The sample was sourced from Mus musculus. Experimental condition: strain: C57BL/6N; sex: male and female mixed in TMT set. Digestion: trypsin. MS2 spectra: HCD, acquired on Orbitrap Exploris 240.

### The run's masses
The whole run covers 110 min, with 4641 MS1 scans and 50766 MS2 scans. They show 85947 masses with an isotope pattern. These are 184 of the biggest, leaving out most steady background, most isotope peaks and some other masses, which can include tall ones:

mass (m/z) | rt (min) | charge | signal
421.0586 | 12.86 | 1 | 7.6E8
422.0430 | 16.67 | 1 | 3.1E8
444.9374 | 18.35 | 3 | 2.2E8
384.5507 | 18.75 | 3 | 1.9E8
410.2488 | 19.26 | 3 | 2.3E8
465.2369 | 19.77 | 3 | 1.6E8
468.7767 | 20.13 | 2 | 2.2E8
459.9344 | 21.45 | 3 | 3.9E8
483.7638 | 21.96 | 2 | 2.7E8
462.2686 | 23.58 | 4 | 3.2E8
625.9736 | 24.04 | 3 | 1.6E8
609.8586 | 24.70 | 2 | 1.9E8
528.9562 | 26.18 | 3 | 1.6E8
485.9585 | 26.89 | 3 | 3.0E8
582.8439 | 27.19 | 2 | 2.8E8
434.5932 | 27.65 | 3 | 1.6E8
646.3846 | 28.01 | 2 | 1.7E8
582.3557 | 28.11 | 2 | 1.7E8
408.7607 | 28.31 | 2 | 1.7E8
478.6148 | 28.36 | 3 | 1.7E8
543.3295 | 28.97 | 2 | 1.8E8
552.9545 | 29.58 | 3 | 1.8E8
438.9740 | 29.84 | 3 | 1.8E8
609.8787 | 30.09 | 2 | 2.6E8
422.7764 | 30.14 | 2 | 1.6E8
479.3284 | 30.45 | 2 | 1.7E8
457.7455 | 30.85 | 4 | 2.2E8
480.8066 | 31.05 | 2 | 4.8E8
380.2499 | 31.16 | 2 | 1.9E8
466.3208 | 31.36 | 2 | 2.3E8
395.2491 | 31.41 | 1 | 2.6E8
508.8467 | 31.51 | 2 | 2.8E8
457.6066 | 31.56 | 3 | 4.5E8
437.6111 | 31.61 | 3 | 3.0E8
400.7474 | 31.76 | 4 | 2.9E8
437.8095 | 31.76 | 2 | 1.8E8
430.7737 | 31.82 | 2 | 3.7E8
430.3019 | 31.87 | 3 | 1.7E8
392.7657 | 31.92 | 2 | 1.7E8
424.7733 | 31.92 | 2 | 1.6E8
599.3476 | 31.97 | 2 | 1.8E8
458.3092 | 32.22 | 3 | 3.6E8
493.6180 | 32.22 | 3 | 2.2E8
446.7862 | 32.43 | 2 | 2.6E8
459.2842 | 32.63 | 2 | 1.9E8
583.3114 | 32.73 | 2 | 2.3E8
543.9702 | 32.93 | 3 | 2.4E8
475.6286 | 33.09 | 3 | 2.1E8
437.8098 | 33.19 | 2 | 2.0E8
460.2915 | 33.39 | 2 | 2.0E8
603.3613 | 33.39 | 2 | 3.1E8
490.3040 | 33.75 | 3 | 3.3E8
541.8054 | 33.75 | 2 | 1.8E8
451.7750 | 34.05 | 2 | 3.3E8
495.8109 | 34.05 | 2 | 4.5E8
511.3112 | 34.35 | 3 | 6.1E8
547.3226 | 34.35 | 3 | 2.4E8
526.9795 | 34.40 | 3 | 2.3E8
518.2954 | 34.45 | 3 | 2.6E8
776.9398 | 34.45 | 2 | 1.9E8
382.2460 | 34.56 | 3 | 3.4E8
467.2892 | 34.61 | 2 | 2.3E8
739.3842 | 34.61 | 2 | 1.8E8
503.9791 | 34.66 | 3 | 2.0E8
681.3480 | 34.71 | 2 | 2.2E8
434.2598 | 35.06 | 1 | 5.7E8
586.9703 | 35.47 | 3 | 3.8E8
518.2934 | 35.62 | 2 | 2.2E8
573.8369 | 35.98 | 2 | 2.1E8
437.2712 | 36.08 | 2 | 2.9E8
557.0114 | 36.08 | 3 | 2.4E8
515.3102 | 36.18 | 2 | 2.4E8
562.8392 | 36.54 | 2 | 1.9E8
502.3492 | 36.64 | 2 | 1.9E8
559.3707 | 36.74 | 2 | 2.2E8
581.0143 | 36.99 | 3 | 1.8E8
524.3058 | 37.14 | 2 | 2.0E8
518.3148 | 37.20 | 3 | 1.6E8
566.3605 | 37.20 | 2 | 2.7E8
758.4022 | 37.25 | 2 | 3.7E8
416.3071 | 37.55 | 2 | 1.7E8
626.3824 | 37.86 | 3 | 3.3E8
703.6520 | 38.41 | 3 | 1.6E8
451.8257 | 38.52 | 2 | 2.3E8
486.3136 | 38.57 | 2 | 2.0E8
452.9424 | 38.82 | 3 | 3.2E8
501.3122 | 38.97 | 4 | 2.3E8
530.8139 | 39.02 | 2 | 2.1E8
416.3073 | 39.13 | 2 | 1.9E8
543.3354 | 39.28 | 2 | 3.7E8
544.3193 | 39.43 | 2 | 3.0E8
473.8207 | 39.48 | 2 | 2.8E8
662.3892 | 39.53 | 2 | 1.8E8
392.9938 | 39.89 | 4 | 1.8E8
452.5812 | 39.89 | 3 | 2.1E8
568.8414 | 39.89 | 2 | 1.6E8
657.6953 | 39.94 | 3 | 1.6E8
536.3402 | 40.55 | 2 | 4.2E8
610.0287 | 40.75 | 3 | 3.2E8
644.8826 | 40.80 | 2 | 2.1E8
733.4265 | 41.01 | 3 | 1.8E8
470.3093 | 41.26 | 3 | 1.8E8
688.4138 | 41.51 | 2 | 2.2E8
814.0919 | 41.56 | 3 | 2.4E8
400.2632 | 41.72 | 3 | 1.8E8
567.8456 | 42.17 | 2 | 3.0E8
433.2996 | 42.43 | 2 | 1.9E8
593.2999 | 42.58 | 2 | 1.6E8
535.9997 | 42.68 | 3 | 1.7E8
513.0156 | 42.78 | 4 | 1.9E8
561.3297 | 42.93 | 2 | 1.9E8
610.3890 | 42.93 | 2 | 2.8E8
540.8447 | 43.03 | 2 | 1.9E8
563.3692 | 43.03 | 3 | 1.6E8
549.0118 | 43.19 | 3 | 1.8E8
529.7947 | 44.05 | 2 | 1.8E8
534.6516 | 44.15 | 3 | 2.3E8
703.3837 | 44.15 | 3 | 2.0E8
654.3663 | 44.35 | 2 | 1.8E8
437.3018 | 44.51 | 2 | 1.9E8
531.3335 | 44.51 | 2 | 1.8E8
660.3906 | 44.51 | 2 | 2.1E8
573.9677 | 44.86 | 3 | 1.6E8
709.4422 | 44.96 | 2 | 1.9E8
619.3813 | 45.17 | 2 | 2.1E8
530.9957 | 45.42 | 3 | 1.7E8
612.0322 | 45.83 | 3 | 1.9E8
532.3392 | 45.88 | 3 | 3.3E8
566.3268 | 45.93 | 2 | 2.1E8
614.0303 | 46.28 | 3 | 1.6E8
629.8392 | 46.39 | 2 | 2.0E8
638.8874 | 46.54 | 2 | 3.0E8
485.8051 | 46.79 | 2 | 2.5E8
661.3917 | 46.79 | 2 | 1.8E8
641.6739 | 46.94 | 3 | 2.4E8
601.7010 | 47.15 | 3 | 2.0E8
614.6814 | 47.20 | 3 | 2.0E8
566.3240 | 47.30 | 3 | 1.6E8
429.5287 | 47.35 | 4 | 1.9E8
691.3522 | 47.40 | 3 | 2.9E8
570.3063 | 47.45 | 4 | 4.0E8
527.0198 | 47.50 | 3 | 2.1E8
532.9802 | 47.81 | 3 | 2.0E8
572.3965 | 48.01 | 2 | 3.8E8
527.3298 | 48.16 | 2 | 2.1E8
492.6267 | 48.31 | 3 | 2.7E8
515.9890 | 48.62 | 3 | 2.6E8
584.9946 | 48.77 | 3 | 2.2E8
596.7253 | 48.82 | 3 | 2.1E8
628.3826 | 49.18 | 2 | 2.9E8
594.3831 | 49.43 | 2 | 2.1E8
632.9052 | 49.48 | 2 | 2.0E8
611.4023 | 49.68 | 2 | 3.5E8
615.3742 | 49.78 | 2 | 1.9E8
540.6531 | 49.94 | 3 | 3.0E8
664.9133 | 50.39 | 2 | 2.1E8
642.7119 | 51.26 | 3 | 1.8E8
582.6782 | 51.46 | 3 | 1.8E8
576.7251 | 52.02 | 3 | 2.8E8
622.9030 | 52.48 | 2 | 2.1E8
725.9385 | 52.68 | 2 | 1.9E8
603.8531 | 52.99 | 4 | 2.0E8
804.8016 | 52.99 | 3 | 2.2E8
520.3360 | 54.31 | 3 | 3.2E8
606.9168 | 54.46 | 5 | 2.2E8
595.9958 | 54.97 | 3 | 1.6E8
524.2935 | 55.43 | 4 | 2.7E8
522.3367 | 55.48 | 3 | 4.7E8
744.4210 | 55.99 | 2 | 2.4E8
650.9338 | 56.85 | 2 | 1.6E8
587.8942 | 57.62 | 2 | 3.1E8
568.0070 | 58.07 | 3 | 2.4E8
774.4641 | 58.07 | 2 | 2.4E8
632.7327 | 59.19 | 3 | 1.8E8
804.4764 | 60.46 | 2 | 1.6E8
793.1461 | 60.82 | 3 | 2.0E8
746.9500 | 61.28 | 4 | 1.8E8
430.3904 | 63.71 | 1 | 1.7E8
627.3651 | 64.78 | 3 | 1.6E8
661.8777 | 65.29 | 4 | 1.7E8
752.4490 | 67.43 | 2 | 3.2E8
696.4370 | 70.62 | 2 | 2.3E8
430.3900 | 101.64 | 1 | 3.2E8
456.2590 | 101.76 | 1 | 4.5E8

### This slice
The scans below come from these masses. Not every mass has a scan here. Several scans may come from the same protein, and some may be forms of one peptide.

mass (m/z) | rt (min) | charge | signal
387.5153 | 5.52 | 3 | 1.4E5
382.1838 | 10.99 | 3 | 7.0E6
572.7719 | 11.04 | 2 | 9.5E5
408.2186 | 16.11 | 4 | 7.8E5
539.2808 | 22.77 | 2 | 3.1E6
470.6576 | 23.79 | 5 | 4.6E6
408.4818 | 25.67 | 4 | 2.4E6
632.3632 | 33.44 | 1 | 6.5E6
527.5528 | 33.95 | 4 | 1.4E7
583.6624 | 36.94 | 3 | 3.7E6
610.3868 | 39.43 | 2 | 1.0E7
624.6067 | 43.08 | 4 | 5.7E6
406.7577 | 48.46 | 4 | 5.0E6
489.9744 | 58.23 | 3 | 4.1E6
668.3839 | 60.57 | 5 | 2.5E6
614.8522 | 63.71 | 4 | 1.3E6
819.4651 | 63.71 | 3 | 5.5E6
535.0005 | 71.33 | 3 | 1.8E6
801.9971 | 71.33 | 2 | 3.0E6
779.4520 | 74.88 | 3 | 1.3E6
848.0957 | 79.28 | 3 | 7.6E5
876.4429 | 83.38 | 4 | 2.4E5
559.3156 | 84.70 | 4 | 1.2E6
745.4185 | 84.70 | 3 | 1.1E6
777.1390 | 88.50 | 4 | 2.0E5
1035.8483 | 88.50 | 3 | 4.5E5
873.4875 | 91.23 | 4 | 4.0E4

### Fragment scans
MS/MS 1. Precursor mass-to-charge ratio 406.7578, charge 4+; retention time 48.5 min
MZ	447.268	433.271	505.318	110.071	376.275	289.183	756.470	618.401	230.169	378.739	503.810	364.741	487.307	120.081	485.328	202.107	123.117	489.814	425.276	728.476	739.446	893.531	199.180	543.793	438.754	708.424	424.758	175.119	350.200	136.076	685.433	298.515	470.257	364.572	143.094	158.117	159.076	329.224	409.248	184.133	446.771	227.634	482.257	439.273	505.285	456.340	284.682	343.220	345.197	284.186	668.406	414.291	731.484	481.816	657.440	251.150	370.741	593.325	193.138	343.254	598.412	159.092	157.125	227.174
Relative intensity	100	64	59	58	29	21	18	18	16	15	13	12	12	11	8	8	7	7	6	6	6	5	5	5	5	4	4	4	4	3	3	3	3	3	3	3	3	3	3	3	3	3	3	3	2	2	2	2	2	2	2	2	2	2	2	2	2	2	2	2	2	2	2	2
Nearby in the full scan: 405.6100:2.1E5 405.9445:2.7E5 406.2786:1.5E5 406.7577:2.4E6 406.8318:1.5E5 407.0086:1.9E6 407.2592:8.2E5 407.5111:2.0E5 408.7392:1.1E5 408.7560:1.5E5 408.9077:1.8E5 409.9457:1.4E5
Candidate: [+229.1629]-RLWAHLIEK[+229.1629] (confidence 99%)
Marked peaks: 110.071 = H immonium | 159.092 = W immonium | 199.180 = internal LI-CO | 227.174 = internal LI | 230.169 = whole tag | 251.150 = internal HL | 298.515 = b5 3+ | 343.220 = b3 2+ | 376.275 = y1 | 378.739 = b4 2+ | 438.754 = b5-NH3 2+ | 447.268 = b5 2+ | 487.307 = y2-H2O | 503.810 = b6 2+ | 505.318 = y2 | 618.401 = y3 | 657.440 = a3 | 668.406 = b3-NH3 | 685.433 = b3 | 728.476 = a4 | 731.484 = y4 | 739.446 = b4-NH3 | 756.470 = b4 | 893.531 = b5

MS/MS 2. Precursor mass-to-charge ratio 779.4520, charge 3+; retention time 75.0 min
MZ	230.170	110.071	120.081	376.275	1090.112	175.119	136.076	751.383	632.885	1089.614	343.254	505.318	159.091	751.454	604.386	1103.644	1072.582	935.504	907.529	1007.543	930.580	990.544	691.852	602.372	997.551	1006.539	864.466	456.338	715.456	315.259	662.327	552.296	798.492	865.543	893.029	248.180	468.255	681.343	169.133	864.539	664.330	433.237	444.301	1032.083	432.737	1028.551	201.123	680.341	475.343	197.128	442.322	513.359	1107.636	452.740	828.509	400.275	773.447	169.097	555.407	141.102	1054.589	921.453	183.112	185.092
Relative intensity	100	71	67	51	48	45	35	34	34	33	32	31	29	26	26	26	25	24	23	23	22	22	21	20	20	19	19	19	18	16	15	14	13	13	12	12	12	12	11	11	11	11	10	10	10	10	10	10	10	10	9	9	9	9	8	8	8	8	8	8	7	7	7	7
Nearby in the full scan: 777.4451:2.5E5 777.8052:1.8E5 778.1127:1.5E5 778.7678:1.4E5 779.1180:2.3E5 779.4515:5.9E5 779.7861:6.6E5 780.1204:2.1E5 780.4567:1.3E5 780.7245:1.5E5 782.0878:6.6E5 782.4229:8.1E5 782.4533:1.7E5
Candidate: [+229.1629]-LTGTIQNDILK[+229.1629]EFMVR (confidence 99%)
Marked peaks: 120.081 = F immonium | 175.119 = y1 | 230.170 = whole tag | 315.259 = a1 | 343.254 = b1 | 444.301 = b2 | 552.296 = y4 | 602.372 = b4 | 632.885 = y8 2+ | 681.343 = y5 | 715.456 = b5 | 773.447 = p-H2O 3+ | 828.509 = b11 2+ | 893.029 = b12 2+ | 997.551 = y15 2+ | 1032.083 = b14 2+ | 1072.582 = b8

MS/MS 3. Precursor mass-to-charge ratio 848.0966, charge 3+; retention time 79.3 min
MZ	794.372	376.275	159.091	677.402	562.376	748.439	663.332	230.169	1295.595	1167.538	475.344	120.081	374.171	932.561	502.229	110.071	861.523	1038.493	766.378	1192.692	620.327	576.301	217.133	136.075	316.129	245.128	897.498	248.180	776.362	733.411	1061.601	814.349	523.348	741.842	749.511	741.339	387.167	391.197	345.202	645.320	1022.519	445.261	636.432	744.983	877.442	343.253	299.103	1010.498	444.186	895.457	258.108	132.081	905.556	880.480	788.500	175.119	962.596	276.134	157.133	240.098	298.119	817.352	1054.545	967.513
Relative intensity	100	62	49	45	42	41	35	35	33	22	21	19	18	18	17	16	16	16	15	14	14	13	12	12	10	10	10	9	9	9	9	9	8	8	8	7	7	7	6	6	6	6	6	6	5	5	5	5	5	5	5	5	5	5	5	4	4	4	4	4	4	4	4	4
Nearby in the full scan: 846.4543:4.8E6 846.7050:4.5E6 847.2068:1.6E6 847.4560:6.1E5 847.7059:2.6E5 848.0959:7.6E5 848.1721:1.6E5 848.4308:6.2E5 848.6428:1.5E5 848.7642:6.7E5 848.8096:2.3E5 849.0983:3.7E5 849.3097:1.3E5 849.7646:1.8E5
Candidate: [+229.1629]-SQMSMPFEQWEALADSVK[+229.1629] (confidence 99%)
Marked peaks: 120.081 = F immonium | 159.091 = W immonium | 217.133 = internal PF-CO | 230.169 = whole tag | 240.098 = internal EQ-H2O | 245.128 = internal PF | 258.108 = internal EQ | 298.119 = internal WE-H2O | 316.129 = internal WE | 374.171 = internal PFE | 376.275 = y1 | 387.167 = internal WEA | 444.186 = internal EQW | 445.261 = b2 | 475.344 = y2 | 502.229 = internal PFEQ | 562.376 = y3 | 576.301 = b3 | 645.320 = b4-H2O | 663.332 = b4 | 677.402 = y4 | 748.439 = y5 | 766.378 = a5 | 776.362 = b5-H2O | 794.372 = b5 | 817.352 = internal PFEQWE | 861.523 = y6 | 932.561 = y7 | 1010.498 = a7 | 1038.493 = b7 | 1061.601 = y8 | 1167.538 = b8 | 1295.595 = b9
Likely co-fragmented peptide: [+229.1629]-DFQLFSSPLGK[+229.1629]DLLFK[+229.1629], 3+, precursor 848.17. Ions: 523.348 = y2 | 620.327 = b3 | 636.432 = y3 | 733.411 = b4 | 749.511 = y4 | 880.480 = b5 | 967.513 = b6 | 1054.545 = b7

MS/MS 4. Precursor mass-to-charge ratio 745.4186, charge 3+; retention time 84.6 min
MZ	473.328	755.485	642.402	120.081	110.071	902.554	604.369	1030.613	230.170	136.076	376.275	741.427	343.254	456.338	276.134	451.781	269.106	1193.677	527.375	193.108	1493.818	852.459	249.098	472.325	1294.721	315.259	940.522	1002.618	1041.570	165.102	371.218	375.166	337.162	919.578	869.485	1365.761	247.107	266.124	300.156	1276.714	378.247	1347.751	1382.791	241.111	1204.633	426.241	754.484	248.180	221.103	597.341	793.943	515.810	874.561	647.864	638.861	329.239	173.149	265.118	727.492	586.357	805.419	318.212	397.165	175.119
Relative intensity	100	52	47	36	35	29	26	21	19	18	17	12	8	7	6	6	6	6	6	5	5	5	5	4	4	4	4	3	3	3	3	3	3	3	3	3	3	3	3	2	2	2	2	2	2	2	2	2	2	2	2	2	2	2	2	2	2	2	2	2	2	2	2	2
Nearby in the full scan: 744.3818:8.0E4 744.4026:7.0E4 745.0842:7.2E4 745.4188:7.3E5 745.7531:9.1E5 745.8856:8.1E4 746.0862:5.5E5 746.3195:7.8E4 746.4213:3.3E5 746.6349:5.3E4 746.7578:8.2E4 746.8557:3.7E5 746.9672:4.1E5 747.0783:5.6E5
Candidate: [+229.1629]-IIADIFQYTAQHMPK[+229.1629] (confidence 99%)
Marked peaks: 110.071 = H immonium | 120.081 = F immonium | 136.076 = Y immonium | 230.170 = whole tag | 241.111 = internal HM-CO | 247.107 = internal YT-H2O | 265.118 = internal YT | 266.124 = internal QH | 269.106 = internal HM | 276.134 = internal FQ | 300.156 = internal IAD | 315.259 = a1 | 337.162 = internal AQH | 343.254 = b1 | 371.218 = y4 2+ | 376.275 = y1 | 397.165 = internal QHM | 456.338 = b2 | 473.328 = y2 | 527.375 = b3 | 586.357 = y3-H2O | 604.369 = y3 | 642.402 = b4 | 727.492 = a5 | 741.427 = y4 | 755.485 = b5 | 852.459 = y5-NH3 | 869.485 = y5 | 874.561 = a6 | 902.554 = b6 | 940.522 = y6 | 1002.618 = a7 | 1030.613 = b7 | 1041.570 = y7 | 1193.677 = b8 | 1204.633 = y8 | 1276.714 = b9-H2O | 1294.721 = b9 | 1347.751 = b10-H2O | 1365.761 = b10 | 1493.818 = b11

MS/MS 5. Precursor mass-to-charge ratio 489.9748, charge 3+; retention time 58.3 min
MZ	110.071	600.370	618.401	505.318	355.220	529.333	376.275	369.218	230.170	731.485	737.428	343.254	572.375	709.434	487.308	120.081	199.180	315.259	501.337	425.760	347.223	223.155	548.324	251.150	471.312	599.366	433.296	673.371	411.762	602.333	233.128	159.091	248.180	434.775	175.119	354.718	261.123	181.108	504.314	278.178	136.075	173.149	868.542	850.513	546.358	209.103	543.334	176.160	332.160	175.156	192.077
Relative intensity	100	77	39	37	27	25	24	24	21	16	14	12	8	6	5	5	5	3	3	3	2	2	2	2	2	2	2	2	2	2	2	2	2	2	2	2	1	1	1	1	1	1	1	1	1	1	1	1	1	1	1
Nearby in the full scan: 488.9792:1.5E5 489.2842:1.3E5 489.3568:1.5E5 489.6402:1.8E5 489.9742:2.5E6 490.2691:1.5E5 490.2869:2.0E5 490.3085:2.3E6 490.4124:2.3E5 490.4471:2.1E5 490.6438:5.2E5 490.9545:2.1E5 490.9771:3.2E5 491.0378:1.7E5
Against scan 1, the neutral mass is about 156.10 Da lighter. Recurring here: scan 1's y1, y2, y3 and y4. Shifted by that mass, divided by the ion's charge: scan 1's b3 to 529.333 (b2 here), b4 to 600.370 (b3 here), b5 to 737.428 (b4 here), b5 2+ to 369.218 (b4 2+ here), b6 2+ to 425.760 (b5 2+ here).
Candidate: [+229.1629]-LWAHLIEK[+229.1629] (confidence 99%)
Marked peaks: 110.071 = H immonium | 159.091 = W immonium | 181.108 = internal AH-CO | 209.103 = internal AH | 223.155 = internal HL-CO | 230.170 = whole tag | 251.150 = internal HL | 315.259 = a1 | 343.254 = b1 | 369.218 = b4 2+ | 376.275 = y1 | 425.760 = b5 2+ | 434.775 = y5 2+ | 487.308 = y2-H2O | 501.337 = a2 | 505.318 = y2 | 529.333 = b2 | 572.375 = a3 | 600.370 = b3 | 618.401 = y3 | 709.434 = a4 | 731.485 = y4 | 737.428 = b4 | 850.513 = b5 | 868.542 = y5

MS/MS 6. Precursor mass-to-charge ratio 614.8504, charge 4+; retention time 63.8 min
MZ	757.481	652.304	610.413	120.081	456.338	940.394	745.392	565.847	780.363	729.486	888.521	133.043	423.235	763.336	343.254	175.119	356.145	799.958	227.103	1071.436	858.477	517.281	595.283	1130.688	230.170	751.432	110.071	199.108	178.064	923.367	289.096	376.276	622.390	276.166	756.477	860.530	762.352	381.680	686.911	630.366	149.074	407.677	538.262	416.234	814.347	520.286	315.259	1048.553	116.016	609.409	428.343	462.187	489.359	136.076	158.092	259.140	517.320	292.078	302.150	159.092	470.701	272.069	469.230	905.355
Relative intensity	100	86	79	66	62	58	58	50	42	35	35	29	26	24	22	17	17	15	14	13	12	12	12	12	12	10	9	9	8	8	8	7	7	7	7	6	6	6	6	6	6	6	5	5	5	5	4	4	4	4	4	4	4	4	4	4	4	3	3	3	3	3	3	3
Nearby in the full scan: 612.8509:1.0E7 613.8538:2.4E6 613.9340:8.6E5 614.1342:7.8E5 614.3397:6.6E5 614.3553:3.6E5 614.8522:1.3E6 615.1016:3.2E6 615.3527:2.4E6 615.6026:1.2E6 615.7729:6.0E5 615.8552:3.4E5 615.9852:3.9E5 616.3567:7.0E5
Candidate: [+229.1629]-ADTLDLPEELPGVK[+229.1629]PFTR (confidence 99%)
Marked peaks: 120.081 = F immonium | 158.092 = y1-NH3 | 175.119 = y1 | 230.170 = whole tag | 259.140 = y2-NH3 | 276.166 = y2 | 356.145 = internal PEE | 416.234 = b2 | 423.235 = y3 | 469.230 = internal LPEE | 517.281 = b3 | 517.320 = y7 2+ | 520.286 = y4 | 565.847 = y8 2+ | 622.390 = y9 2+ | 630.366 = b4 | 686.911 = y10 2+ | 745.392 = b5 | 751.432 = y11 2+ | 799.958 = y12 2+ | 858.477 = b6 | 1130.688 = y8

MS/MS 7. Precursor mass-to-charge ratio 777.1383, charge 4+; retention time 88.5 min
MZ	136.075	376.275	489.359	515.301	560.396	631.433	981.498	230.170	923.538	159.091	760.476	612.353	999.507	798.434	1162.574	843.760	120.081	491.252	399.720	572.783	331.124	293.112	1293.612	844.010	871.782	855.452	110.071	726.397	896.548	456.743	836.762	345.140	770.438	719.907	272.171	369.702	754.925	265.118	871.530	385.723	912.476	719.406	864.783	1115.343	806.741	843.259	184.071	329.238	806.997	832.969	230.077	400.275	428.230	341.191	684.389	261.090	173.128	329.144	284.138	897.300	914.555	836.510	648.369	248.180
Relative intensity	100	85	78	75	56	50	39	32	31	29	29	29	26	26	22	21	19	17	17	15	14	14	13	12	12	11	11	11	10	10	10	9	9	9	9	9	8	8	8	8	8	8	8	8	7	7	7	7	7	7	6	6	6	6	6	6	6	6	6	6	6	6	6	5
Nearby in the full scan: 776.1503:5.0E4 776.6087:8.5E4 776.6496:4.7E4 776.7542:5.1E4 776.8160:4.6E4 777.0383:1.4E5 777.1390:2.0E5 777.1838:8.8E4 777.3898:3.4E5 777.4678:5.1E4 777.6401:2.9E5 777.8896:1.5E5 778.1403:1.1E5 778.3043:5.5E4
Candidate: [+229.1629]-VADPWGGSYMMESLTNDVYEAALK[+229.1629] (confidence 99%)
Marked peaks: 136.075 = Y immonium | 159.091 = W immonium | 230.077 = internal ND | 230.170 = whole tag | 261.090 = internal ME | 265.118 = internal YE-CO | 284.138 = internal PW | 293.112 = internal YE | 329.144 = internal NDV | 329.238 = b1 | 331.124 = internal TND | 376.275 = y1 | 400.275 = b2 | 489.359 = y2 | 515.301 = b3 | 560.396 = y3 | 612.353 = b4 | 631.433 = y4 | 760.476 = y5 | 770.438 = a5 | 798.434 = b5 | 855.452 = b6 | 912.476 = b7 | 923.538 = y6 | 981.498 = b8-H2O | 999.507 = b8 | 1162.574 = b9 | 1293.612 = b10

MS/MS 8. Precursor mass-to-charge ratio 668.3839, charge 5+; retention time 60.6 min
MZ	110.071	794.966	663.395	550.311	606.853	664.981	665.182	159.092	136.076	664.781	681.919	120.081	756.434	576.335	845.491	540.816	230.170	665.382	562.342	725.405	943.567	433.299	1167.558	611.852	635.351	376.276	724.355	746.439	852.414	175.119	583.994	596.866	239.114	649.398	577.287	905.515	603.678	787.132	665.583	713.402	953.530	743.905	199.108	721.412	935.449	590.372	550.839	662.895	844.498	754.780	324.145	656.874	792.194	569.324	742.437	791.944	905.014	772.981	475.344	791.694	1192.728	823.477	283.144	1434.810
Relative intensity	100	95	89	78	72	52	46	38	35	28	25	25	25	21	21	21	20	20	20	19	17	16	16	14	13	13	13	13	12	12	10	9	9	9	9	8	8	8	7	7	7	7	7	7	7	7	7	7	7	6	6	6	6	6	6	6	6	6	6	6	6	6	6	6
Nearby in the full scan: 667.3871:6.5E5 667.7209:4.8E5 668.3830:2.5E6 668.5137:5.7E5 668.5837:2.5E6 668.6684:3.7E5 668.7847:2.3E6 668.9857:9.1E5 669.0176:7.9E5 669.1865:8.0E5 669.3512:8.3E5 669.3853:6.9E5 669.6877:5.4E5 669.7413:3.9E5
Candidate: [+229.1629]-GK[+229.1629]NPEDLIWHTPEGISIK[+229.1629]PLYSR (confidence 99%)
Marked peaks: 110.071 = H immonium | 136.076 = Y immonium | 159.092 = W immonium | 175.119 = y1 | 199.108 = internal TP | 230.170 = whole tag | 239.114 = internal HT | 324.145 = internal WH | 550.311 = b6 2+ | 583.994 = b11 3+ | 596.866 = y8 2+ | 606.853 = b7 2+ | 635.351 = y5 | 663.395 = b8 2+ | 664.781 = p-H2O 5+ | 664.981 = p-NH3 5+ | 665.182 = p-NH3 5+ M+1 | 665.382 = p-NH3 5+ M+2 | 665.583 = p-NH3 5+ M+3 | 681.919 = y10 2+ | 746.439 = y11 2+ | 756.434 = b9 2+ | 794.966 = y12 2+ | 845.491 = y13 2+ | 905.014 = y14-H2O 2+ | 905.515 = y14-H2O 2+ M+1 | 1192.728 = y8

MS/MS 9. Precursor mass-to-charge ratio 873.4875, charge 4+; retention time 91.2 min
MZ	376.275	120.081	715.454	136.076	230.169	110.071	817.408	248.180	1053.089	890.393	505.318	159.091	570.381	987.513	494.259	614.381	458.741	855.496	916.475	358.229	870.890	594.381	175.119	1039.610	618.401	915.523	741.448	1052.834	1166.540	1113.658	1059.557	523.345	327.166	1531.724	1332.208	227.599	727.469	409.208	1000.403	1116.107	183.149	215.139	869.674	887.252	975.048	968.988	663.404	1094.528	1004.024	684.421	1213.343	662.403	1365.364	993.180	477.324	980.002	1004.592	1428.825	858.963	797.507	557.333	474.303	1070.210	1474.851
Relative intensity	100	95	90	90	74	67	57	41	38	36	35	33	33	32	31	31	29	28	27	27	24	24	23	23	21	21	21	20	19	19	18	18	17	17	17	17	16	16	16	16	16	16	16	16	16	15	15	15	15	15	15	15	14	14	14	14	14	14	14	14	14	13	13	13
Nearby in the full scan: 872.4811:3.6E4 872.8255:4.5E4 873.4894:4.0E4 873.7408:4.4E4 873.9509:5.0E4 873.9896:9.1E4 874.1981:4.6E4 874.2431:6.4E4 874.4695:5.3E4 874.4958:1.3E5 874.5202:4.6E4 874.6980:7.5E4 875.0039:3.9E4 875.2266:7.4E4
Candidate: [+229.1629]-GDVGMAGVAIDTVEDTK[+229.1629]ILFDGIPLEK[+229.1629] (confidence 90%)
Marked peaks: 120.081 = F immonium | 230.169 = whole tag | 358.229 = y4 2+ | 376.275 = y1 | 505.318 = y2 | 618.401 = y3 | 715.454 = y4 | 817.408 = b7 | 916.475 = b8 | 987.513 = b9 | 1059.557 = b17 2+ | 1116.107 = b18 2+ | 1332.208 = b22 2+

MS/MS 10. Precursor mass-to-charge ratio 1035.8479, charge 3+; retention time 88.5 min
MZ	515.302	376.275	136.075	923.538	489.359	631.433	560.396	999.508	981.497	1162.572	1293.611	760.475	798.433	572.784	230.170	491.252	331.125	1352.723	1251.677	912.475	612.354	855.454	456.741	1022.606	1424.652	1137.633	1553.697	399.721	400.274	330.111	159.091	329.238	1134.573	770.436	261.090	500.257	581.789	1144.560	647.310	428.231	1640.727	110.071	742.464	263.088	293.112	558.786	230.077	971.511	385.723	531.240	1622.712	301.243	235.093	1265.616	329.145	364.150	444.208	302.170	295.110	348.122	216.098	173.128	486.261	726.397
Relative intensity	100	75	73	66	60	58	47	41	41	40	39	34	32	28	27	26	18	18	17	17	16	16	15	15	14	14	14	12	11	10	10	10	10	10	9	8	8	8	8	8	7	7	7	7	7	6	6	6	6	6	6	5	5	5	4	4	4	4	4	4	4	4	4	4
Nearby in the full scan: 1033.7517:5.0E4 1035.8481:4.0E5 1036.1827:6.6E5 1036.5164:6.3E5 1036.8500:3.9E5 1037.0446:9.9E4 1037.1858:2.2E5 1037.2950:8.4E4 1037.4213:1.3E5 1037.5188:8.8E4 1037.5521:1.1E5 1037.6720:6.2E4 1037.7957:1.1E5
The same neutral mass as scan 7, in a different charge state and at about the same time. The peaks in common include that scan's b9, b10, y1, y2, y3, y4, y5 and y6.
Candidate: [+229.1629]-VADPWGGSYMMESLTNDVYEAALK[+229.1629] (confidence 99%)
Marked peaks: 136.075 = Y immonium | 159.091 = W immonium | 216.098 = internal TN | 230.077 = internal ND | 230.170 = whole tag | 235.093 = internal MM-CO | 261.090 = internal ME | 263.088 = internal MM | 293.112 = internal YE | 295.110 = internal YM | 301.243 = a1 | 302.170 = internal SLT | 329.145 = internal NDV | 329.238 = b1 | 330.111 = internal MES-H2O | 331.125 = internal TND | 348.122 = internal MES | 364.150 = internal YEA | 376.275 = y1 | 400.274 = b2 | 444.208 = internal LTND | 489.359 = y2 | 515.302 = b3 | 560.396 = y3 | 612.354 = b4 | 631.433 = y4 | 742.464 = y5-H2O | 760.475 = y5 | 770.436 = a5 | 798.433 = b5 | 855.454 = b6 | 912.475 = b7 | 923.538 = y6 | 971.511 = a8 | 981.497 = b8-H2O | 999.508 = b8 | 1022.606 = y7 | 1134.573 = a9 | 1137.633 = y8 | 1144.560 = b9-H2O | 1162.572 = b9 | 1251.677 = y9 | 1265.616 = a10 | 1293.611 = b10 | 1352.723 = y10 | 1424.652 = b11 | 1553.697 = b12 | 1622.712 = b13-H2O | 1640.727 = b13

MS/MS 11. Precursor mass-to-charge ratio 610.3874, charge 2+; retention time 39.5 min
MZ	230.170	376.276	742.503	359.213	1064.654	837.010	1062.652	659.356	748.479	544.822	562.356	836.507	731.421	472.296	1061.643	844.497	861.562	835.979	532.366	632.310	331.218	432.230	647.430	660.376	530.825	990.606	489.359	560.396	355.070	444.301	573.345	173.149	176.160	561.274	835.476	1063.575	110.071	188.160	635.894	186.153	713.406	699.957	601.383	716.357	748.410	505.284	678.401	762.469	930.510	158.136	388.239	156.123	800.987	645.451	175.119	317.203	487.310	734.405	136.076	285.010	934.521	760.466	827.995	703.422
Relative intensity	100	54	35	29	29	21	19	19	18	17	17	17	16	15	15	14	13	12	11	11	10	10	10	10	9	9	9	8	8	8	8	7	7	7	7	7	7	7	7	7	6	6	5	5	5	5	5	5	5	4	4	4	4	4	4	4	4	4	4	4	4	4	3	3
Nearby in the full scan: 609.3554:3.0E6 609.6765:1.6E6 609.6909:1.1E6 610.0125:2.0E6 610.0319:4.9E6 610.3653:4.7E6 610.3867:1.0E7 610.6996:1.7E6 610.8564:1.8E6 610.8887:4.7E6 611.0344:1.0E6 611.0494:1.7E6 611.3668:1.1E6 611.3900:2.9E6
Candidate: [+229.1629]-EITSAIK[+229.1629] (confidence 99%)
Marked peaks: 230.170 = whole tag | 331.218 = a1 | 359.213 = b1 | 376.276 = y1 | 444.301 = a2 | 472.296 = b2 | 489.359 = y2 | 560.396 = y3 | 573.345 = b3 | 601.383 = p-H2O 2+ | 647.430 = y4 | 660.376 = b4 | 703.422 = a5 | 713.406 = b5-H2O | 731.421 = b5 | 748.479 = y5 | 844.497 = b6 | 861.562 = y6

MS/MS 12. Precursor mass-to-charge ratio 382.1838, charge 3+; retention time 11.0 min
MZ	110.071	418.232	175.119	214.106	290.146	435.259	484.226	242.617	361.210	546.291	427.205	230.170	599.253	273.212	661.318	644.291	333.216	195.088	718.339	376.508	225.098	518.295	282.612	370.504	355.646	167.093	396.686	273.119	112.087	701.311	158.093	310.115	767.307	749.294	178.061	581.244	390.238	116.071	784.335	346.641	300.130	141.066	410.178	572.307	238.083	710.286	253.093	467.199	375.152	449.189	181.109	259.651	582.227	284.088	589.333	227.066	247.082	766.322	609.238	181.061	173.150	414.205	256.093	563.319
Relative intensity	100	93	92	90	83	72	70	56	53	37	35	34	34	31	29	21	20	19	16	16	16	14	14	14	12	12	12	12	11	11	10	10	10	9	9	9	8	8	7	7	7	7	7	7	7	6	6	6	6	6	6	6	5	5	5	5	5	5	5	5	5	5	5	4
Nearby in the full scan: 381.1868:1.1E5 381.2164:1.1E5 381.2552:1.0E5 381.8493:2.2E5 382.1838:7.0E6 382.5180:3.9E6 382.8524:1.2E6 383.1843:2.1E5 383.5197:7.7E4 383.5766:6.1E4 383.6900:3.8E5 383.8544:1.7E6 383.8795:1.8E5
Candidate: [+229.1629]-MGQDGHDR (confidence 99%)
Marked peaks: 110.071 = H immonium | 112.087 = R-NH3 immonium | 158.093 = y1-NH3 | 167.093 = internal GH-CO | 175.119 = y1 | 195.088 = internal GH | 214.106 = y3 2+ | 225.098 = internal HD-CO | 230.170 = whole tag | 242.617 = y4 2+ | 253.093 = internal HD | 273.119 = y2-NH3 | 290.146 = y2 | 300.130 = y5 2+ | 310.115 = internal DGH | 333.216 = a1 | 355.646 = y6-NH3 2+ | 361.210 = b1 | 376.508 = p-NH3 3+ | 390.238 = a2 | 410.178 = y3-NH3 | 418.232 = b2 | 427.205 = y3 | 467.199 = y4-NH3 | 484.226 = y4 | 518.295 = a3 | 546.291 = b3 | 581.244 = y5-H2O | 582.227 = y5-NH3 | 599.253 = y5 | 644.291 = b4-NH3 | 661.318 = b4 | 701.311 = b5-NH3 | 710.286 = y6-NH3 | 718.339 = b5 | 766.322 = y7-H2O | 767.307 = y7-NH3 | 784.335 = y7

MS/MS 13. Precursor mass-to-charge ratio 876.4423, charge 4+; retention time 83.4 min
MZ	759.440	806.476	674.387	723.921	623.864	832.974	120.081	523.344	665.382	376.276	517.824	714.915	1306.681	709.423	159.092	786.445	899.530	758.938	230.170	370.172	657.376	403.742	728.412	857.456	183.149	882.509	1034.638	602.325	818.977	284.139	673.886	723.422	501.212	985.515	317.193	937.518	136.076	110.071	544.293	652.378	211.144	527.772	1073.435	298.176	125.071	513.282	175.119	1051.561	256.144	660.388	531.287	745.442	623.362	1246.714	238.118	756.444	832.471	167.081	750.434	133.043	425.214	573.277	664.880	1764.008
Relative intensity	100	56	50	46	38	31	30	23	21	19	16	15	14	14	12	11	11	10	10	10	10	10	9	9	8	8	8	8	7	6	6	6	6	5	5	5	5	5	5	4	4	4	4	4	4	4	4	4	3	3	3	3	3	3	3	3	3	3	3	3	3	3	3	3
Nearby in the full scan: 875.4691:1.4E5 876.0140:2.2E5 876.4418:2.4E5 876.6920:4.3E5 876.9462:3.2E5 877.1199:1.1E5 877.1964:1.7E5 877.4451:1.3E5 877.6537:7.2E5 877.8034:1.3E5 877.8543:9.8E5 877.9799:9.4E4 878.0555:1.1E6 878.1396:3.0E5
Candidate: [+229.1629]-DQALAEQC[+57.0215]LSALTQC[+57.0215]AASGDGNILALAVDAAR (confidence 90%)
Marked peaks: 133.043 = C(cam) immonium | 175.119 = y1 | 230.170 = whole tag | 317.193 = y3 | 513.282 = y5-H2O | 531.287 = y5 | 544.293 = b3 | 602.325 = y6 | 657.376 = b4 | 728.412 = b5 | 786.445 = y8 | 857.456 = b6 | 882.509 = y9-NH3 | 899.530 = y9 | 985.515 = b7

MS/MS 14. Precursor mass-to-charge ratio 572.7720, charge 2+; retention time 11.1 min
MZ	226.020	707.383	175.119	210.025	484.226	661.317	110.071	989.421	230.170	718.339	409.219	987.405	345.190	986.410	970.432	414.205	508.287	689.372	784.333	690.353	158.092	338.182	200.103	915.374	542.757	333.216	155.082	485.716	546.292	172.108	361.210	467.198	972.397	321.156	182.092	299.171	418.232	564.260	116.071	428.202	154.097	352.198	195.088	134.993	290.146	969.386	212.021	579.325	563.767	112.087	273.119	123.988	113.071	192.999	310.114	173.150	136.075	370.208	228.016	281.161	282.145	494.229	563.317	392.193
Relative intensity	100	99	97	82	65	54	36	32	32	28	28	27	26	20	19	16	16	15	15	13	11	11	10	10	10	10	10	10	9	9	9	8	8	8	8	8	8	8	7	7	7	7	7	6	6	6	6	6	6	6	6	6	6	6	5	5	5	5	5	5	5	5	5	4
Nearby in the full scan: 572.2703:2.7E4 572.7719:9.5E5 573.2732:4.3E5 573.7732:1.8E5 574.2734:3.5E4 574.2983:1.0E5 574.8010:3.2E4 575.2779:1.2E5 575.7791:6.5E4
Same neutral mass as scan 12, in a different charge state and at about the same time. The peaks in common include scan 12's b2, b3, b4, b5, y1, y2, y4 and y7.
Candidate: [+229.1629]-MGQDGHDR (confidence 99%)
Marked peaks: 110.071 = H immonium | 112.087 = R-NH3 immonium | 158.092 = y1-NH3 | 175.119 = y1 | 230.170 = whole tag | 273.119 = y2-NH3 | 290.146 = y2 | 310.114 = internal DGH | 333.216 = a1 | 361.210 = b1 | 418.232 = b2 | 428.202 = b6 2+ | 467.198 = y4-NH3 | 484.226 = y4 | 485.716 = b7 2+ | 546.292 = b3 | 563.767 = p-H2O 2+ | 564.260 = p-NH3 2+ | 661.317 = b4 | 718.339 = b5 | 784.333 = y7 | 970.432 = b7

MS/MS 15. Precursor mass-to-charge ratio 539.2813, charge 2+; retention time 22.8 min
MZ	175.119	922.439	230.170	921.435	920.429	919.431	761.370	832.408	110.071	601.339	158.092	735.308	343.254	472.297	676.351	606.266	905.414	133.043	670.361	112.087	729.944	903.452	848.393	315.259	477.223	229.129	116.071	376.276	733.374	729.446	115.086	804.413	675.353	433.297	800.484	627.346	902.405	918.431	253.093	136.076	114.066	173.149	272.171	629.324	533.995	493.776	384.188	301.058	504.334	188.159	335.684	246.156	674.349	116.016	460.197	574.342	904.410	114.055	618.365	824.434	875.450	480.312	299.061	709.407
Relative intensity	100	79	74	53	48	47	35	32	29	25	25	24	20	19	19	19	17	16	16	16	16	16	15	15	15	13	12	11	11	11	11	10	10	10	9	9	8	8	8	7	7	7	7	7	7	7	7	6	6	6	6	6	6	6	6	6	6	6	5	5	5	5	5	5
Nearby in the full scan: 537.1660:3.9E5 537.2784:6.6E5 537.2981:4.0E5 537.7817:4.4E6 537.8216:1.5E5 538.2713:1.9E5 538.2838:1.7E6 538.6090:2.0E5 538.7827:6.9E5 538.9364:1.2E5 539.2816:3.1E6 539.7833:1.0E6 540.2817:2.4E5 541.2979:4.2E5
Candidate: [+229.1629]-IEEC[+57.0215]AAR (confidence 99%)
Marked peaks: 112.087 = R-NH3 immonium | 133.043 = C(cam) immonium | 158.092 = y1-NH3 | 175.119 = y1 | 229.129 = y2-NH3 | 230.170 = whole tag | 246.156 = y2 | 315.259 = a1 | 343.254 = b1 | 460.197 = y4-NH3 | 472.297 = b2 | 477.223 = y4 | 601.339 = b3 | 606.266 = y5 | 733.374 = a4 | 735.308 = y6 | 761.370 = b4 | 804.413 = a5 | 832.408 = b5 | 875.450 = a6 | 903.452 = b6

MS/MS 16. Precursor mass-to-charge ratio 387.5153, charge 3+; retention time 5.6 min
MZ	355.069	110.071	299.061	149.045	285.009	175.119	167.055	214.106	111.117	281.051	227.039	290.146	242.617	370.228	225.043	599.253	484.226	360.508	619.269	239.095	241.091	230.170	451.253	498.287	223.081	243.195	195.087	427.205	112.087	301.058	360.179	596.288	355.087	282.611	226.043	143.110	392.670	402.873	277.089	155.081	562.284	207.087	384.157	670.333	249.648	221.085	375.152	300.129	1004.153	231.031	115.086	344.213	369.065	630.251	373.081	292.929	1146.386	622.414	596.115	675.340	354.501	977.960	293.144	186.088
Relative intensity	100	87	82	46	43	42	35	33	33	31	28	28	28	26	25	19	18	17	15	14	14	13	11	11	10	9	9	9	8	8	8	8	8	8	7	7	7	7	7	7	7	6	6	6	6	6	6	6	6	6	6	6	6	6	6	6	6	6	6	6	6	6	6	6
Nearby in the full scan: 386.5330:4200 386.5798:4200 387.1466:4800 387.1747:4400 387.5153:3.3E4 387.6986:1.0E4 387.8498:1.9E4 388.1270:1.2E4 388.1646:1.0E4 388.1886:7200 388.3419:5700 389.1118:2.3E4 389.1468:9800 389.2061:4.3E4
Compared with scan 12, this peptide measures about 15.99 Da heavier. Recurring here: scan 12's y1, y2, y3, y3 2+, y4, y4 2+, y5 and y5 2+. Shifted by that mass: scan 12's b3 to 562.284.
Candidate: [+229.1629]-M[+15.9949]GQDGHDR (confidence 99%)
Marked peaks: 110.071 = H immonium | 112.087 = R-NH3 immonium | 175.119 = y1 | 214.106 = y3 2+ | 230.170 = whole tag | 242.617 = y4 2+ | 290.146 = y2 | 300.129 = y5 2+ | 370.228 = b2-CH4SO | 384.157 = y7-NH3 2+ | 392.670 = y7 2+ | 427.205 = y3 | 484.226 = y4 | 498.287 = b3-CH4SO | 562.284 = b3 | 599.253 = y5 | 670.333 = b5-CH4SO

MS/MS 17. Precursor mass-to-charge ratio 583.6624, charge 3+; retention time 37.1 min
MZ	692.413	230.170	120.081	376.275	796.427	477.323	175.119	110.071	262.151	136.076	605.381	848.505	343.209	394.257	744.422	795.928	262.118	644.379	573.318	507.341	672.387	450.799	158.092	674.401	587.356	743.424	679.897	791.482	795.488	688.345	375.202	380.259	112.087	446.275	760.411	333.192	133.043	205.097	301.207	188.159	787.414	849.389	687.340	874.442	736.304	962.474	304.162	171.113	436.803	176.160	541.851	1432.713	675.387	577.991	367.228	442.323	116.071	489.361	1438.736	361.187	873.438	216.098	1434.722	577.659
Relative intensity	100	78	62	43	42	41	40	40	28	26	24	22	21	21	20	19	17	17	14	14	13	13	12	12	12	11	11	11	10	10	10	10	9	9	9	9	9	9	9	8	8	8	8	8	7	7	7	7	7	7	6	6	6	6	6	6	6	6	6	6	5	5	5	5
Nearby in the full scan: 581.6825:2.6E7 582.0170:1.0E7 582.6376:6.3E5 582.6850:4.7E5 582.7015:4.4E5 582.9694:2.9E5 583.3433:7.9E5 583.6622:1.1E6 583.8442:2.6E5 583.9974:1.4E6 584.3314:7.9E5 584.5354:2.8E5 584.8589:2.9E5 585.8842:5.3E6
Candidate: [+229.1629]-AK[+229.1629]EILC[+57.0215]NAESR (confidence 99%)
Marked peaks: 112.087 = R-NH3 immonium | 133.043 = C(cam) immonium | 158.092 = y1-NH3 | 175.119 = y1 | 230.170 = whole tag | 262.151 = y2 | 301.207 = b1 | 394.257 = b3 2+ | 450.799 = b4 2+ | 507.341 = b5 2+ | 577.659 = p-H2O 3+ | 577.991 = p-NH3 3+ | 587.356 = b6 2+ | 644.379 = b7 2+ | 679.897 = b8 2+ | 736.304 = y6 | 744.422 = b9 2+ | 849.389 = y7 | 962.474 = y8

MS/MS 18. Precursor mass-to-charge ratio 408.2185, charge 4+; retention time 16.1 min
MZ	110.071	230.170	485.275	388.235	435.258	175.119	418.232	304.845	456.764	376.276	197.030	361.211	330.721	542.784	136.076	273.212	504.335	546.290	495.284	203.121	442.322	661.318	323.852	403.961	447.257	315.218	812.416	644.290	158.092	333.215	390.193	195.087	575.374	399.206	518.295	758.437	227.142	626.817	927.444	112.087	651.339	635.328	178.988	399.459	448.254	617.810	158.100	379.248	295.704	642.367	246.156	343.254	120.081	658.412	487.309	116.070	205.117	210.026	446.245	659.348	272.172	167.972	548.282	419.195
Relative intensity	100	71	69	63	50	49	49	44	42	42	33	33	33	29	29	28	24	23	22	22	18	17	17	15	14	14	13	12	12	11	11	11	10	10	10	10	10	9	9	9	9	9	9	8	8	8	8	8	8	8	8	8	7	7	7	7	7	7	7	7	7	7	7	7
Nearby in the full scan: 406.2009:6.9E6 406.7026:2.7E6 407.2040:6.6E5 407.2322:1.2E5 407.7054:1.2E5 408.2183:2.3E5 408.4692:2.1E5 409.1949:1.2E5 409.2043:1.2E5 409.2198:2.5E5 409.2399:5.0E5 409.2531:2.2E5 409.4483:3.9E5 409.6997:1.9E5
Compared with scan 12, the neutral mass is about 485.32 Da heavier. Shared peaks include scan 12's b1, b2, b3 and b4. Shifted by that mass, divided by the ion's charge: that scan's y3 2+ to 456.764 (y6 2+ here), y4 2+ to 485.275 (y7 2+ here), y5 2+ to 542.784 (y8 2+ here).
Candidate: [+229.1629]-MGQDGHDRGAK[+229.1629] (confidence 99%)
Marked peaks: 110.071 = H immonium | 112.087 = R-NH3 immonium | 195.087 = internal GH | 230.170 = whole tag | 304.845 = y6 3+ | 323.852 = y7 3+ | 330.721 = y4 2+ | 333.215 = a1 | 361.211 = b1 | 376.276 = y1 | 388.235 = y5 2+ | 403.961 = p-NH3 4+ | 418.232 = b2 | 419.195 = b6-H2O 2+ | 448.254 = y6-NH3 2+ | 456.764 = y6 2+ | 485.275 = y7 2+ | 487.309 = y3-NH3 | 504.335 = y3 | 518.295 = a3 | 542.784 = y8 2+ | 546.290 = b3 | 626.817 = y10-NH3 2+ | 635.328 = y10 2+ | 644.290 = b4-NH3 | 661.318 = b4 | 758.437 = y5-NH3

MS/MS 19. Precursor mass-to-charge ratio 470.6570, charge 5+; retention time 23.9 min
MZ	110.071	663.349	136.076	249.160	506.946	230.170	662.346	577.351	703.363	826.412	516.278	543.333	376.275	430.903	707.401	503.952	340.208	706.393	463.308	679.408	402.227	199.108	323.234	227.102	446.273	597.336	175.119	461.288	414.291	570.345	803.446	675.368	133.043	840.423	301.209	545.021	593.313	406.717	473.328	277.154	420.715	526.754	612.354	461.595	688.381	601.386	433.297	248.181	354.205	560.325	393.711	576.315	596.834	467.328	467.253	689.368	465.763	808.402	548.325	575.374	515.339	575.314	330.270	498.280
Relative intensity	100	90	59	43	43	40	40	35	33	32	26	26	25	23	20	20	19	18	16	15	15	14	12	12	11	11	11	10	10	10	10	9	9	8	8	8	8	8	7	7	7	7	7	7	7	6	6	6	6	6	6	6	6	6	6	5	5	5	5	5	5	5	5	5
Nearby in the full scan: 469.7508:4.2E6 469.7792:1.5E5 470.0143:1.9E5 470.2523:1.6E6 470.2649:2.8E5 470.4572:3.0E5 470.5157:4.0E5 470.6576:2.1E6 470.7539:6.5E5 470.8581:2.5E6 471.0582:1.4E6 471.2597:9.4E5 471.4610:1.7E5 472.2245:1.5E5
Candidate: [+229.1629]-ALEC[+57.0215]HPDK[+229.1629]HPENSK[+229.1629] (confidence 99%)
Marked peaks: 110.071 = H immonium | 133.043 = C(cam) immonium | 230.170 = whole tag | 301.209 = b1 | 376.275 = y1 | 393.711 = y5-NH3 2+ | 402.227 = y5 2+ | 414.291 = b2 | 420.715 = b5 2+ | 463.308 = y2 | 467.253 = p-NH3 5+ | 503.952 = y9 3+ | 515.339 = a3 | 516.278 = b9 3+ | 526.754 = b7 2+ | 543.333 = b3 | 560.325 = y3-NH3 | 570.345 = internal PDK[+229.1629] | 577.351 = y3 | 675.368 = a4 | 688.381 = y4-H2O | 689.368 = y4-NH3 | 703.363 = b4 | 706.393 = y4 | 707.401 = internal HPDK[+229.1629] | 803.446 = y5 | 840.423 = b5

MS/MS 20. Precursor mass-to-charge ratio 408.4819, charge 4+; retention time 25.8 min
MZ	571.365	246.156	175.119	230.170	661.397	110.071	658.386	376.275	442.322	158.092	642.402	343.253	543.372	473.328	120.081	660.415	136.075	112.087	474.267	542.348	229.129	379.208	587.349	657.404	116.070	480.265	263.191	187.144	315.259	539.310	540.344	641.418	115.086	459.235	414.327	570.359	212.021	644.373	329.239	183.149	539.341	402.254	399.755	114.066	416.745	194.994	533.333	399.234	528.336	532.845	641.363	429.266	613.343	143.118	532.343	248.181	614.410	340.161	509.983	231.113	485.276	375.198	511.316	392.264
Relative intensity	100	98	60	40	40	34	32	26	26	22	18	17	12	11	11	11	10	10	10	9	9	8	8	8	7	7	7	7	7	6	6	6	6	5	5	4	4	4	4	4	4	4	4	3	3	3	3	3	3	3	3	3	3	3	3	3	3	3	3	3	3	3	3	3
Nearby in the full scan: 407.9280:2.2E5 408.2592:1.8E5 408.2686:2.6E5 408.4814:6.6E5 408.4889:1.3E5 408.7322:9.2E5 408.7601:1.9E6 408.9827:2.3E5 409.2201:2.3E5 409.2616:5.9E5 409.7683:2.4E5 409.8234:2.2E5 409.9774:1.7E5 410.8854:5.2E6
Candidate: [+229.1629]-VFGEHK[+229.1629]ANDR (confidence 98%)
Marked peaks: 110.071 = H immonium | 112.087 = R-NH3 immonium | 120.081 = F immonium | 158.092 = y1-NH3 | 175.119 = y1 | 230.170 = whole tag | 329.239 = b1 | 416.745 = y5 2+ | 485.276 = y6 2+ | 533.333 = b3

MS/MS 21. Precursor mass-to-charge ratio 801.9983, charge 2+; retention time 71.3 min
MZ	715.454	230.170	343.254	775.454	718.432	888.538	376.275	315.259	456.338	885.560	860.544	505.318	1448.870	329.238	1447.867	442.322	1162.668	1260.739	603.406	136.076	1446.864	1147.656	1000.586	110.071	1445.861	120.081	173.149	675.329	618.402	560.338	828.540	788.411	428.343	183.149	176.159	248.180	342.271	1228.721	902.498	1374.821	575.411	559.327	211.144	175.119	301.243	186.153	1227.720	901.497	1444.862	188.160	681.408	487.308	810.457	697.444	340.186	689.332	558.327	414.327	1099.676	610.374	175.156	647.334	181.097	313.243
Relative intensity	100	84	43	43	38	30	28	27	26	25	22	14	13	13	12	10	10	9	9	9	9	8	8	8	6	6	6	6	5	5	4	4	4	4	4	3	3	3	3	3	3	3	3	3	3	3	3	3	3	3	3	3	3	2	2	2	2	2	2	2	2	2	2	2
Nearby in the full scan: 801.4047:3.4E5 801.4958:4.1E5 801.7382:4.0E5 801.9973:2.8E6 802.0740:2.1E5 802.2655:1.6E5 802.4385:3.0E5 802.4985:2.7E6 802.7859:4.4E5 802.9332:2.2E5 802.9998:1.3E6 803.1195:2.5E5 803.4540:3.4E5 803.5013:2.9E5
Compared with scan 9, this peptide measures about 1887.94 Da lighter. Shared peaks include that scan's y1, y2, y3 and y4.
Candidate: [+229.1629]-ILFDGIPLEK[+229.1629] (confidence 99%)
Marked peaks: 120.081 = F immonium | 183.149 = internal IP-CO | 211.144 = internal IP | 230.170 = whole tag | 315.259 = a1 | 340.186 = internal PLE | 343.254 = b1 | 376.275 = y1 | 428.343 = a2 | 456.338 = b2 | 487.308 = y2-H2O | 505.318 = y2 | 575.411 = a3 | 603.406 = b3 | 618.402 = y3 | 697.444 = y4-H2O | 715.454 = y4 | 718.432 = b4 | 775.454 = b5 | 828.540 = y5 | 860.544 = a6 | 885.560 = y6 | 888.538 = b6 | 1000.586 = y7 | 1147.656 = y8 | 1227.720 = b9 | 1228.721 = b9 M+1 | 1260.739 = y9

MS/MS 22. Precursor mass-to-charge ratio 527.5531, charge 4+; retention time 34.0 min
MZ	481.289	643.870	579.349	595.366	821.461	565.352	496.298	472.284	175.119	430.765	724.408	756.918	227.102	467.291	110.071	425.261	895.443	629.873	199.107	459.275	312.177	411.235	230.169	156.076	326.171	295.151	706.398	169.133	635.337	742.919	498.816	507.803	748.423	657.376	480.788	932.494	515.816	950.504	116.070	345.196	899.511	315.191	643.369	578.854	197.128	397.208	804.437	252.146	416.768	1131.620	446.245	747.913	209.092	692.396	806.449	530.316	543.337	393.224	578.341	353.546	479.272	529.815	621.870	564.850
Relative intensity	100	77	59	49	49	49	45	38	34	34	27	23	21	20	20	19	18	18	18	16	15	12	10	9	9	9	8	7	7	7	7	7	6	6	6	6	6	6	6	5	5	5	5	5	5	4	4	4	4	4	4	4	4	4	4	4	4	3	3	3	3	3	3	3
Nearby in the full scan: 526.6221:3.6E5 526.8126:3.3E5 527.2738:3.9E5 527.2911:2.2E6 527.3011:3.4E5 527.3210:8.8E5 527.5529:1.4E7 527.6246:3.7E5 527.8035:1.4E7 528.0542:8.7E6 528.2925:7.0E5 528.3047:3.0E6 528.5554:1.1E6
Candidate: [+229.1629]-DTGK[+229.1629]TPVEPEVAIHR (confidence 99%)
Marked peaks: 110.071 = H immonium | 169.133 = internal PV-CO | 175.119 = y1 | 197.128 = internal PV | 199.107 = internal TP | 209.092 = internal EP-H2O | 227.102 = internal EP | 230.169 = whole tag | 295.151 = y2-NH3 | 312.177 = y2 | 326.171 = internal PVE | 345.196 = b1 | 397.208 = internal PEVA | 411.235 = y7 2+ | 425.261 = y3 | 430.765 = b4 2+ | 446.245 = b2 | 472.284 = b5-H2O 2+ | 479.272 = y4-NH3 | 481.289 = b5 2+ | 496.298 = y4 | 529.815 = b6 2+ | 530.316 = b6 2+ M+1 | 578.341 = y5-NH3 | 579.349 = b7 2+ | 595.366 = y5 | 643.870 = b8 2+ | 692.396 = b9 2+ | 706.398 = y6-H2O | 724.408 = y6 | 747.913 = b10-H2O 2+ | 756.918 = b10 2+ | 804.437 = y7-NH3 | 806.449 = b11 2+ | 821.461 = y7 | 932.494 = y8-H2O | 950.504 = y8

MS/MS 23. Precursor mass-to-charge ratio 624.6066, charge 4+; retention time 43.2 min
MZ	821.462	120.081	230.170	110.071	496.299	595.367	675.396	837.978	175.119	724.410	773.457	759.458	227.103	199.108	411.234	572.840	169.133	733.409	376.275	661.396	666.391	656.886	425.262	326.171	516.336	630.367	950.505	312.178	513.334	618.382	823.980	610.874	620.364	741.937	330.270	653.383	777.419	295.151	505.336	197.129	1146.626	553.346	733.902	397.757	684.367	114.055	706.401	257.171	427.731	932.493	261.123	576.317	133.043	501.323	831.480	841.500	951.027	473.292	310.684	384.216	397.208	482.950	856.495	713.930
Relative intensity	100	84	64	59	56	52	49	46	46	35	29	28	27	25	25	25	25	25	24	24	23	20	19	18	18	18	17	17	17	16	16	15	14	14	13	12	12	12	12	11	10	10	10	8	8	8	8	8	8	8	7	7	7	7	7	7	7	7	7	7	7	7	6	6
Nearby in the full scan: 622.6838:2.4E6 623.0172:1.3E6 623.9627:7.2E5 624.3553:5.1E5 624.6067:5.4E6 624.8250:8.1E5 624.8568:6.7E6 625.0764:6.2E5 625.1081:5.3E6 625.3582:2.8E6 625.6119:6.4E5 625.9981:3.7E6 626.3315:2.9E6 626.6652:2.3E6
Relative to scan 22, the neutral mass is about 388.21 Da heavier. The peaks in common include that scan's y2, y3, y4, y5, y6, y7, y7 2+ and y8. Shifted by that mass, divided by the ion's charge: scan 22's b1 to 733.409 (b4 here), b5 2+ to 675.396 (b8 2+ here), b7 2+ to 773.457 (b10 2+ here), b8 2+ to 837.978 (b11 2+ here), b10 2+ to 951.027 (b13 2+ here).
Candidate: [+42.0106]-AFK[+229.1629]DTGK[+229.1629]TPVEPEVAIHR (confidence 99%)
Marked peaks: 110.071 = H immonium | 114.055 = b1 | 120.081 = F immonium | 169.133 = internal PV-CO | 175.119 = y1 | 197.129 = internal PV | 199.108 = internal TP | 227.103 = internal EP | 230.170 = whole tag | 261.123 = b2 | 295.151 = y2-NH3 | 312.178 = y2 | 326.171 = internal PVE | 397.208 = internal PEVA | 411.234 = y7 2+ | 425.262 = y3 | 473.292 = internal K[+229.1629]D | 482.950 = b9 3+ | 496.299 = y4 | 505.336 = internal FK[+229.1629] | 516.336 = internal TGK[+229.1629] | 595.367 = y5 | 618.382 = b3 | 620.364 = internal FK[+229.1629]D | 666.391 = b8-H2O 2+ | 675.396 = b8 2+ | 706.401 = y6-H2O | 724.410 = y6 | 733.409 = b4 | 773.457 = b10 2+ | 821.462 = y7 | 831.480 = y13 2+ | 837.978 = b11 2+ | 932.493 = y8-H2O | 950.505 = y8 | 951.027 = b13 2+ | 1146.626 = y10

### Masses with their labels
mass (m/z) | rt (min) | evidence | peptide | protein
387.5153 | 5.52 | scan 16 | [+229.1629]-M[+15.9949]GQDGHDR | Mmut
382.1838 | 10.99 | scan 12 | [+229.1629]-MGQDGHDR | Mmut
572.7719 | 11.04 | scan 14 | [+229.1629]-MGQDGHDR | Mmut
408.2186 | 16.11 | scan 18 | [+229.1629]-MGQDGHDRGAK[+229.1629] | Mmut
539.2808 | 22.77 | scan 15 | [+229.1629]-IEEC[+57.0215]AAR | Mmut
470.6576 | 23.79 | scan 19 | [+229.1629]-ALEC[+57.0215]HPDK[+229.1629]HPENSK[+229.1629] | Dnajc12
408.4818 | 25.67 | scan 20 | [+229.1629]-VFGEHK[+229.1629]ANDR | Mmut
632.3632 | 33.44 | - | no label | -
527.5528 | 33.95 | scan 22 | [+229.1629]-DTGK[+229.1629]TPVEPEVAIHR | Rps20
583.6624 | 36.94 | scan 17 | [+229.1629]-AK[+229.1629]EILC[+57.0215]NAESR | Dnajc12
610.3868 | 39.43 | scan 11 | [+229.1629]-EITSAIK[+229.1629] | Mmut
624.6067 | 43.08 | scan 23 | [+42.0106]-AFK[+229.1629]DTGK[+229.1629]TPVEPEVAIHR | Rps20
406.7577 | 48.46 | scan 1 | [+229.1629]-RLWAHLIEK[+229.1629] | Mmut
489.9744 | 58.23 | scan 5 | [+229.1629]-LWAHLIEK[+229.1629] | Mmut
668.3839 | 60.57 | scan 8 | [+229.1629]-GK[+229.1629]NPEDLIWHTPEGISIK[+229.1629]PLYSR | Mmut
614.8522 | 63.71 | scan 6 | [+229.1629]-ADTLDLPEELPGVK[+229.1629]PFTR | Mmut
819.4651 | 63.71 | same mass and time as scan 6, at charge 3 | [+229.1629]-ADTLDLPEELPGVK[+229.1629]PFTR | Mmut
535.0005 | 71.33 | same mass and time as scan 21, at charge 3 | [+229.1629]-ILFDGIPLEK[+229.1629] | Mmut
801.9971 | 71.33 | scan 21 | [+229.1629]-ILFDGIPLEK[+229.1629] | Mmut
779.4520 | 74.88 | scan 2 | [+229.1629]-LTGTIQNDILK[+229.1629]EFMVR | Mmut
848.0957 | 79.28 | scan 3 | [+229.1629]-SQMSMPFEQWEALADSVK[+229.1629] | Dnajc12
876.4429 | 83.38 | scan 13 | [+229.1629]-DQALAEQC[+57.0215]LSALTQC[+57.0215]AASGDGNILALAVDAAR | Mmut
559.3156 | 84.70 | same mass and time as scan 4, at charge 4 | [+229.1629]-IIADIFQYTAQHMPK[+229.1629] | Mmut
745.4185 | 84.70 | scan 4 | [+229.1629]-IIADIFQYTAQHMPK[+229.1629] | Mmut
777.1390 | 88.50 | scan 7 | [+229.1629]-VADPWGGSYMMESLTNDVYEAALK[+229.1629] | Mmut
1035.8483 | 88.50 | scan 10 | [+229.1629]-VADPWGGSYMMESLTNDVYEAALK[+229.1629] | Mmut
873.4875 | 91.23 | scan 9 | [+229.1629]-GDVGMAGVAIDTVEDTK[+229.1629]ILFDGIPLEK[+229.1629] | Mmut

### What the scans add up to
- Scans 1, 2, 4, 5, 6, 7, 8, 9, 10, 11, 12, 13, 14, 15, 16, 18, 20 and 21: 15 peptides of Methylmalonyl-CoA mutase, mitochondrial (Mmut, P16332). These scans cover residues 51-91, 153-179, 211-226, 239-253, 325-333, 419-442, 466-472, 524-555, 570-579, 594-600 and 620-630 of its 748 residues.
- Scans 3, 17 and 19: 3 peptides of DnaJ homolog subfamily C member 12 (Dnajc12, Q9R022). These scans cover residues 38-51, 62-72 and 81-98 of its 198 residues.
- Scans 22 and 23: 2 peptides of Small ribosomal subunit protein uS10 (Rps20, P60867). These scans cover residues 2-19 of its 119 residues.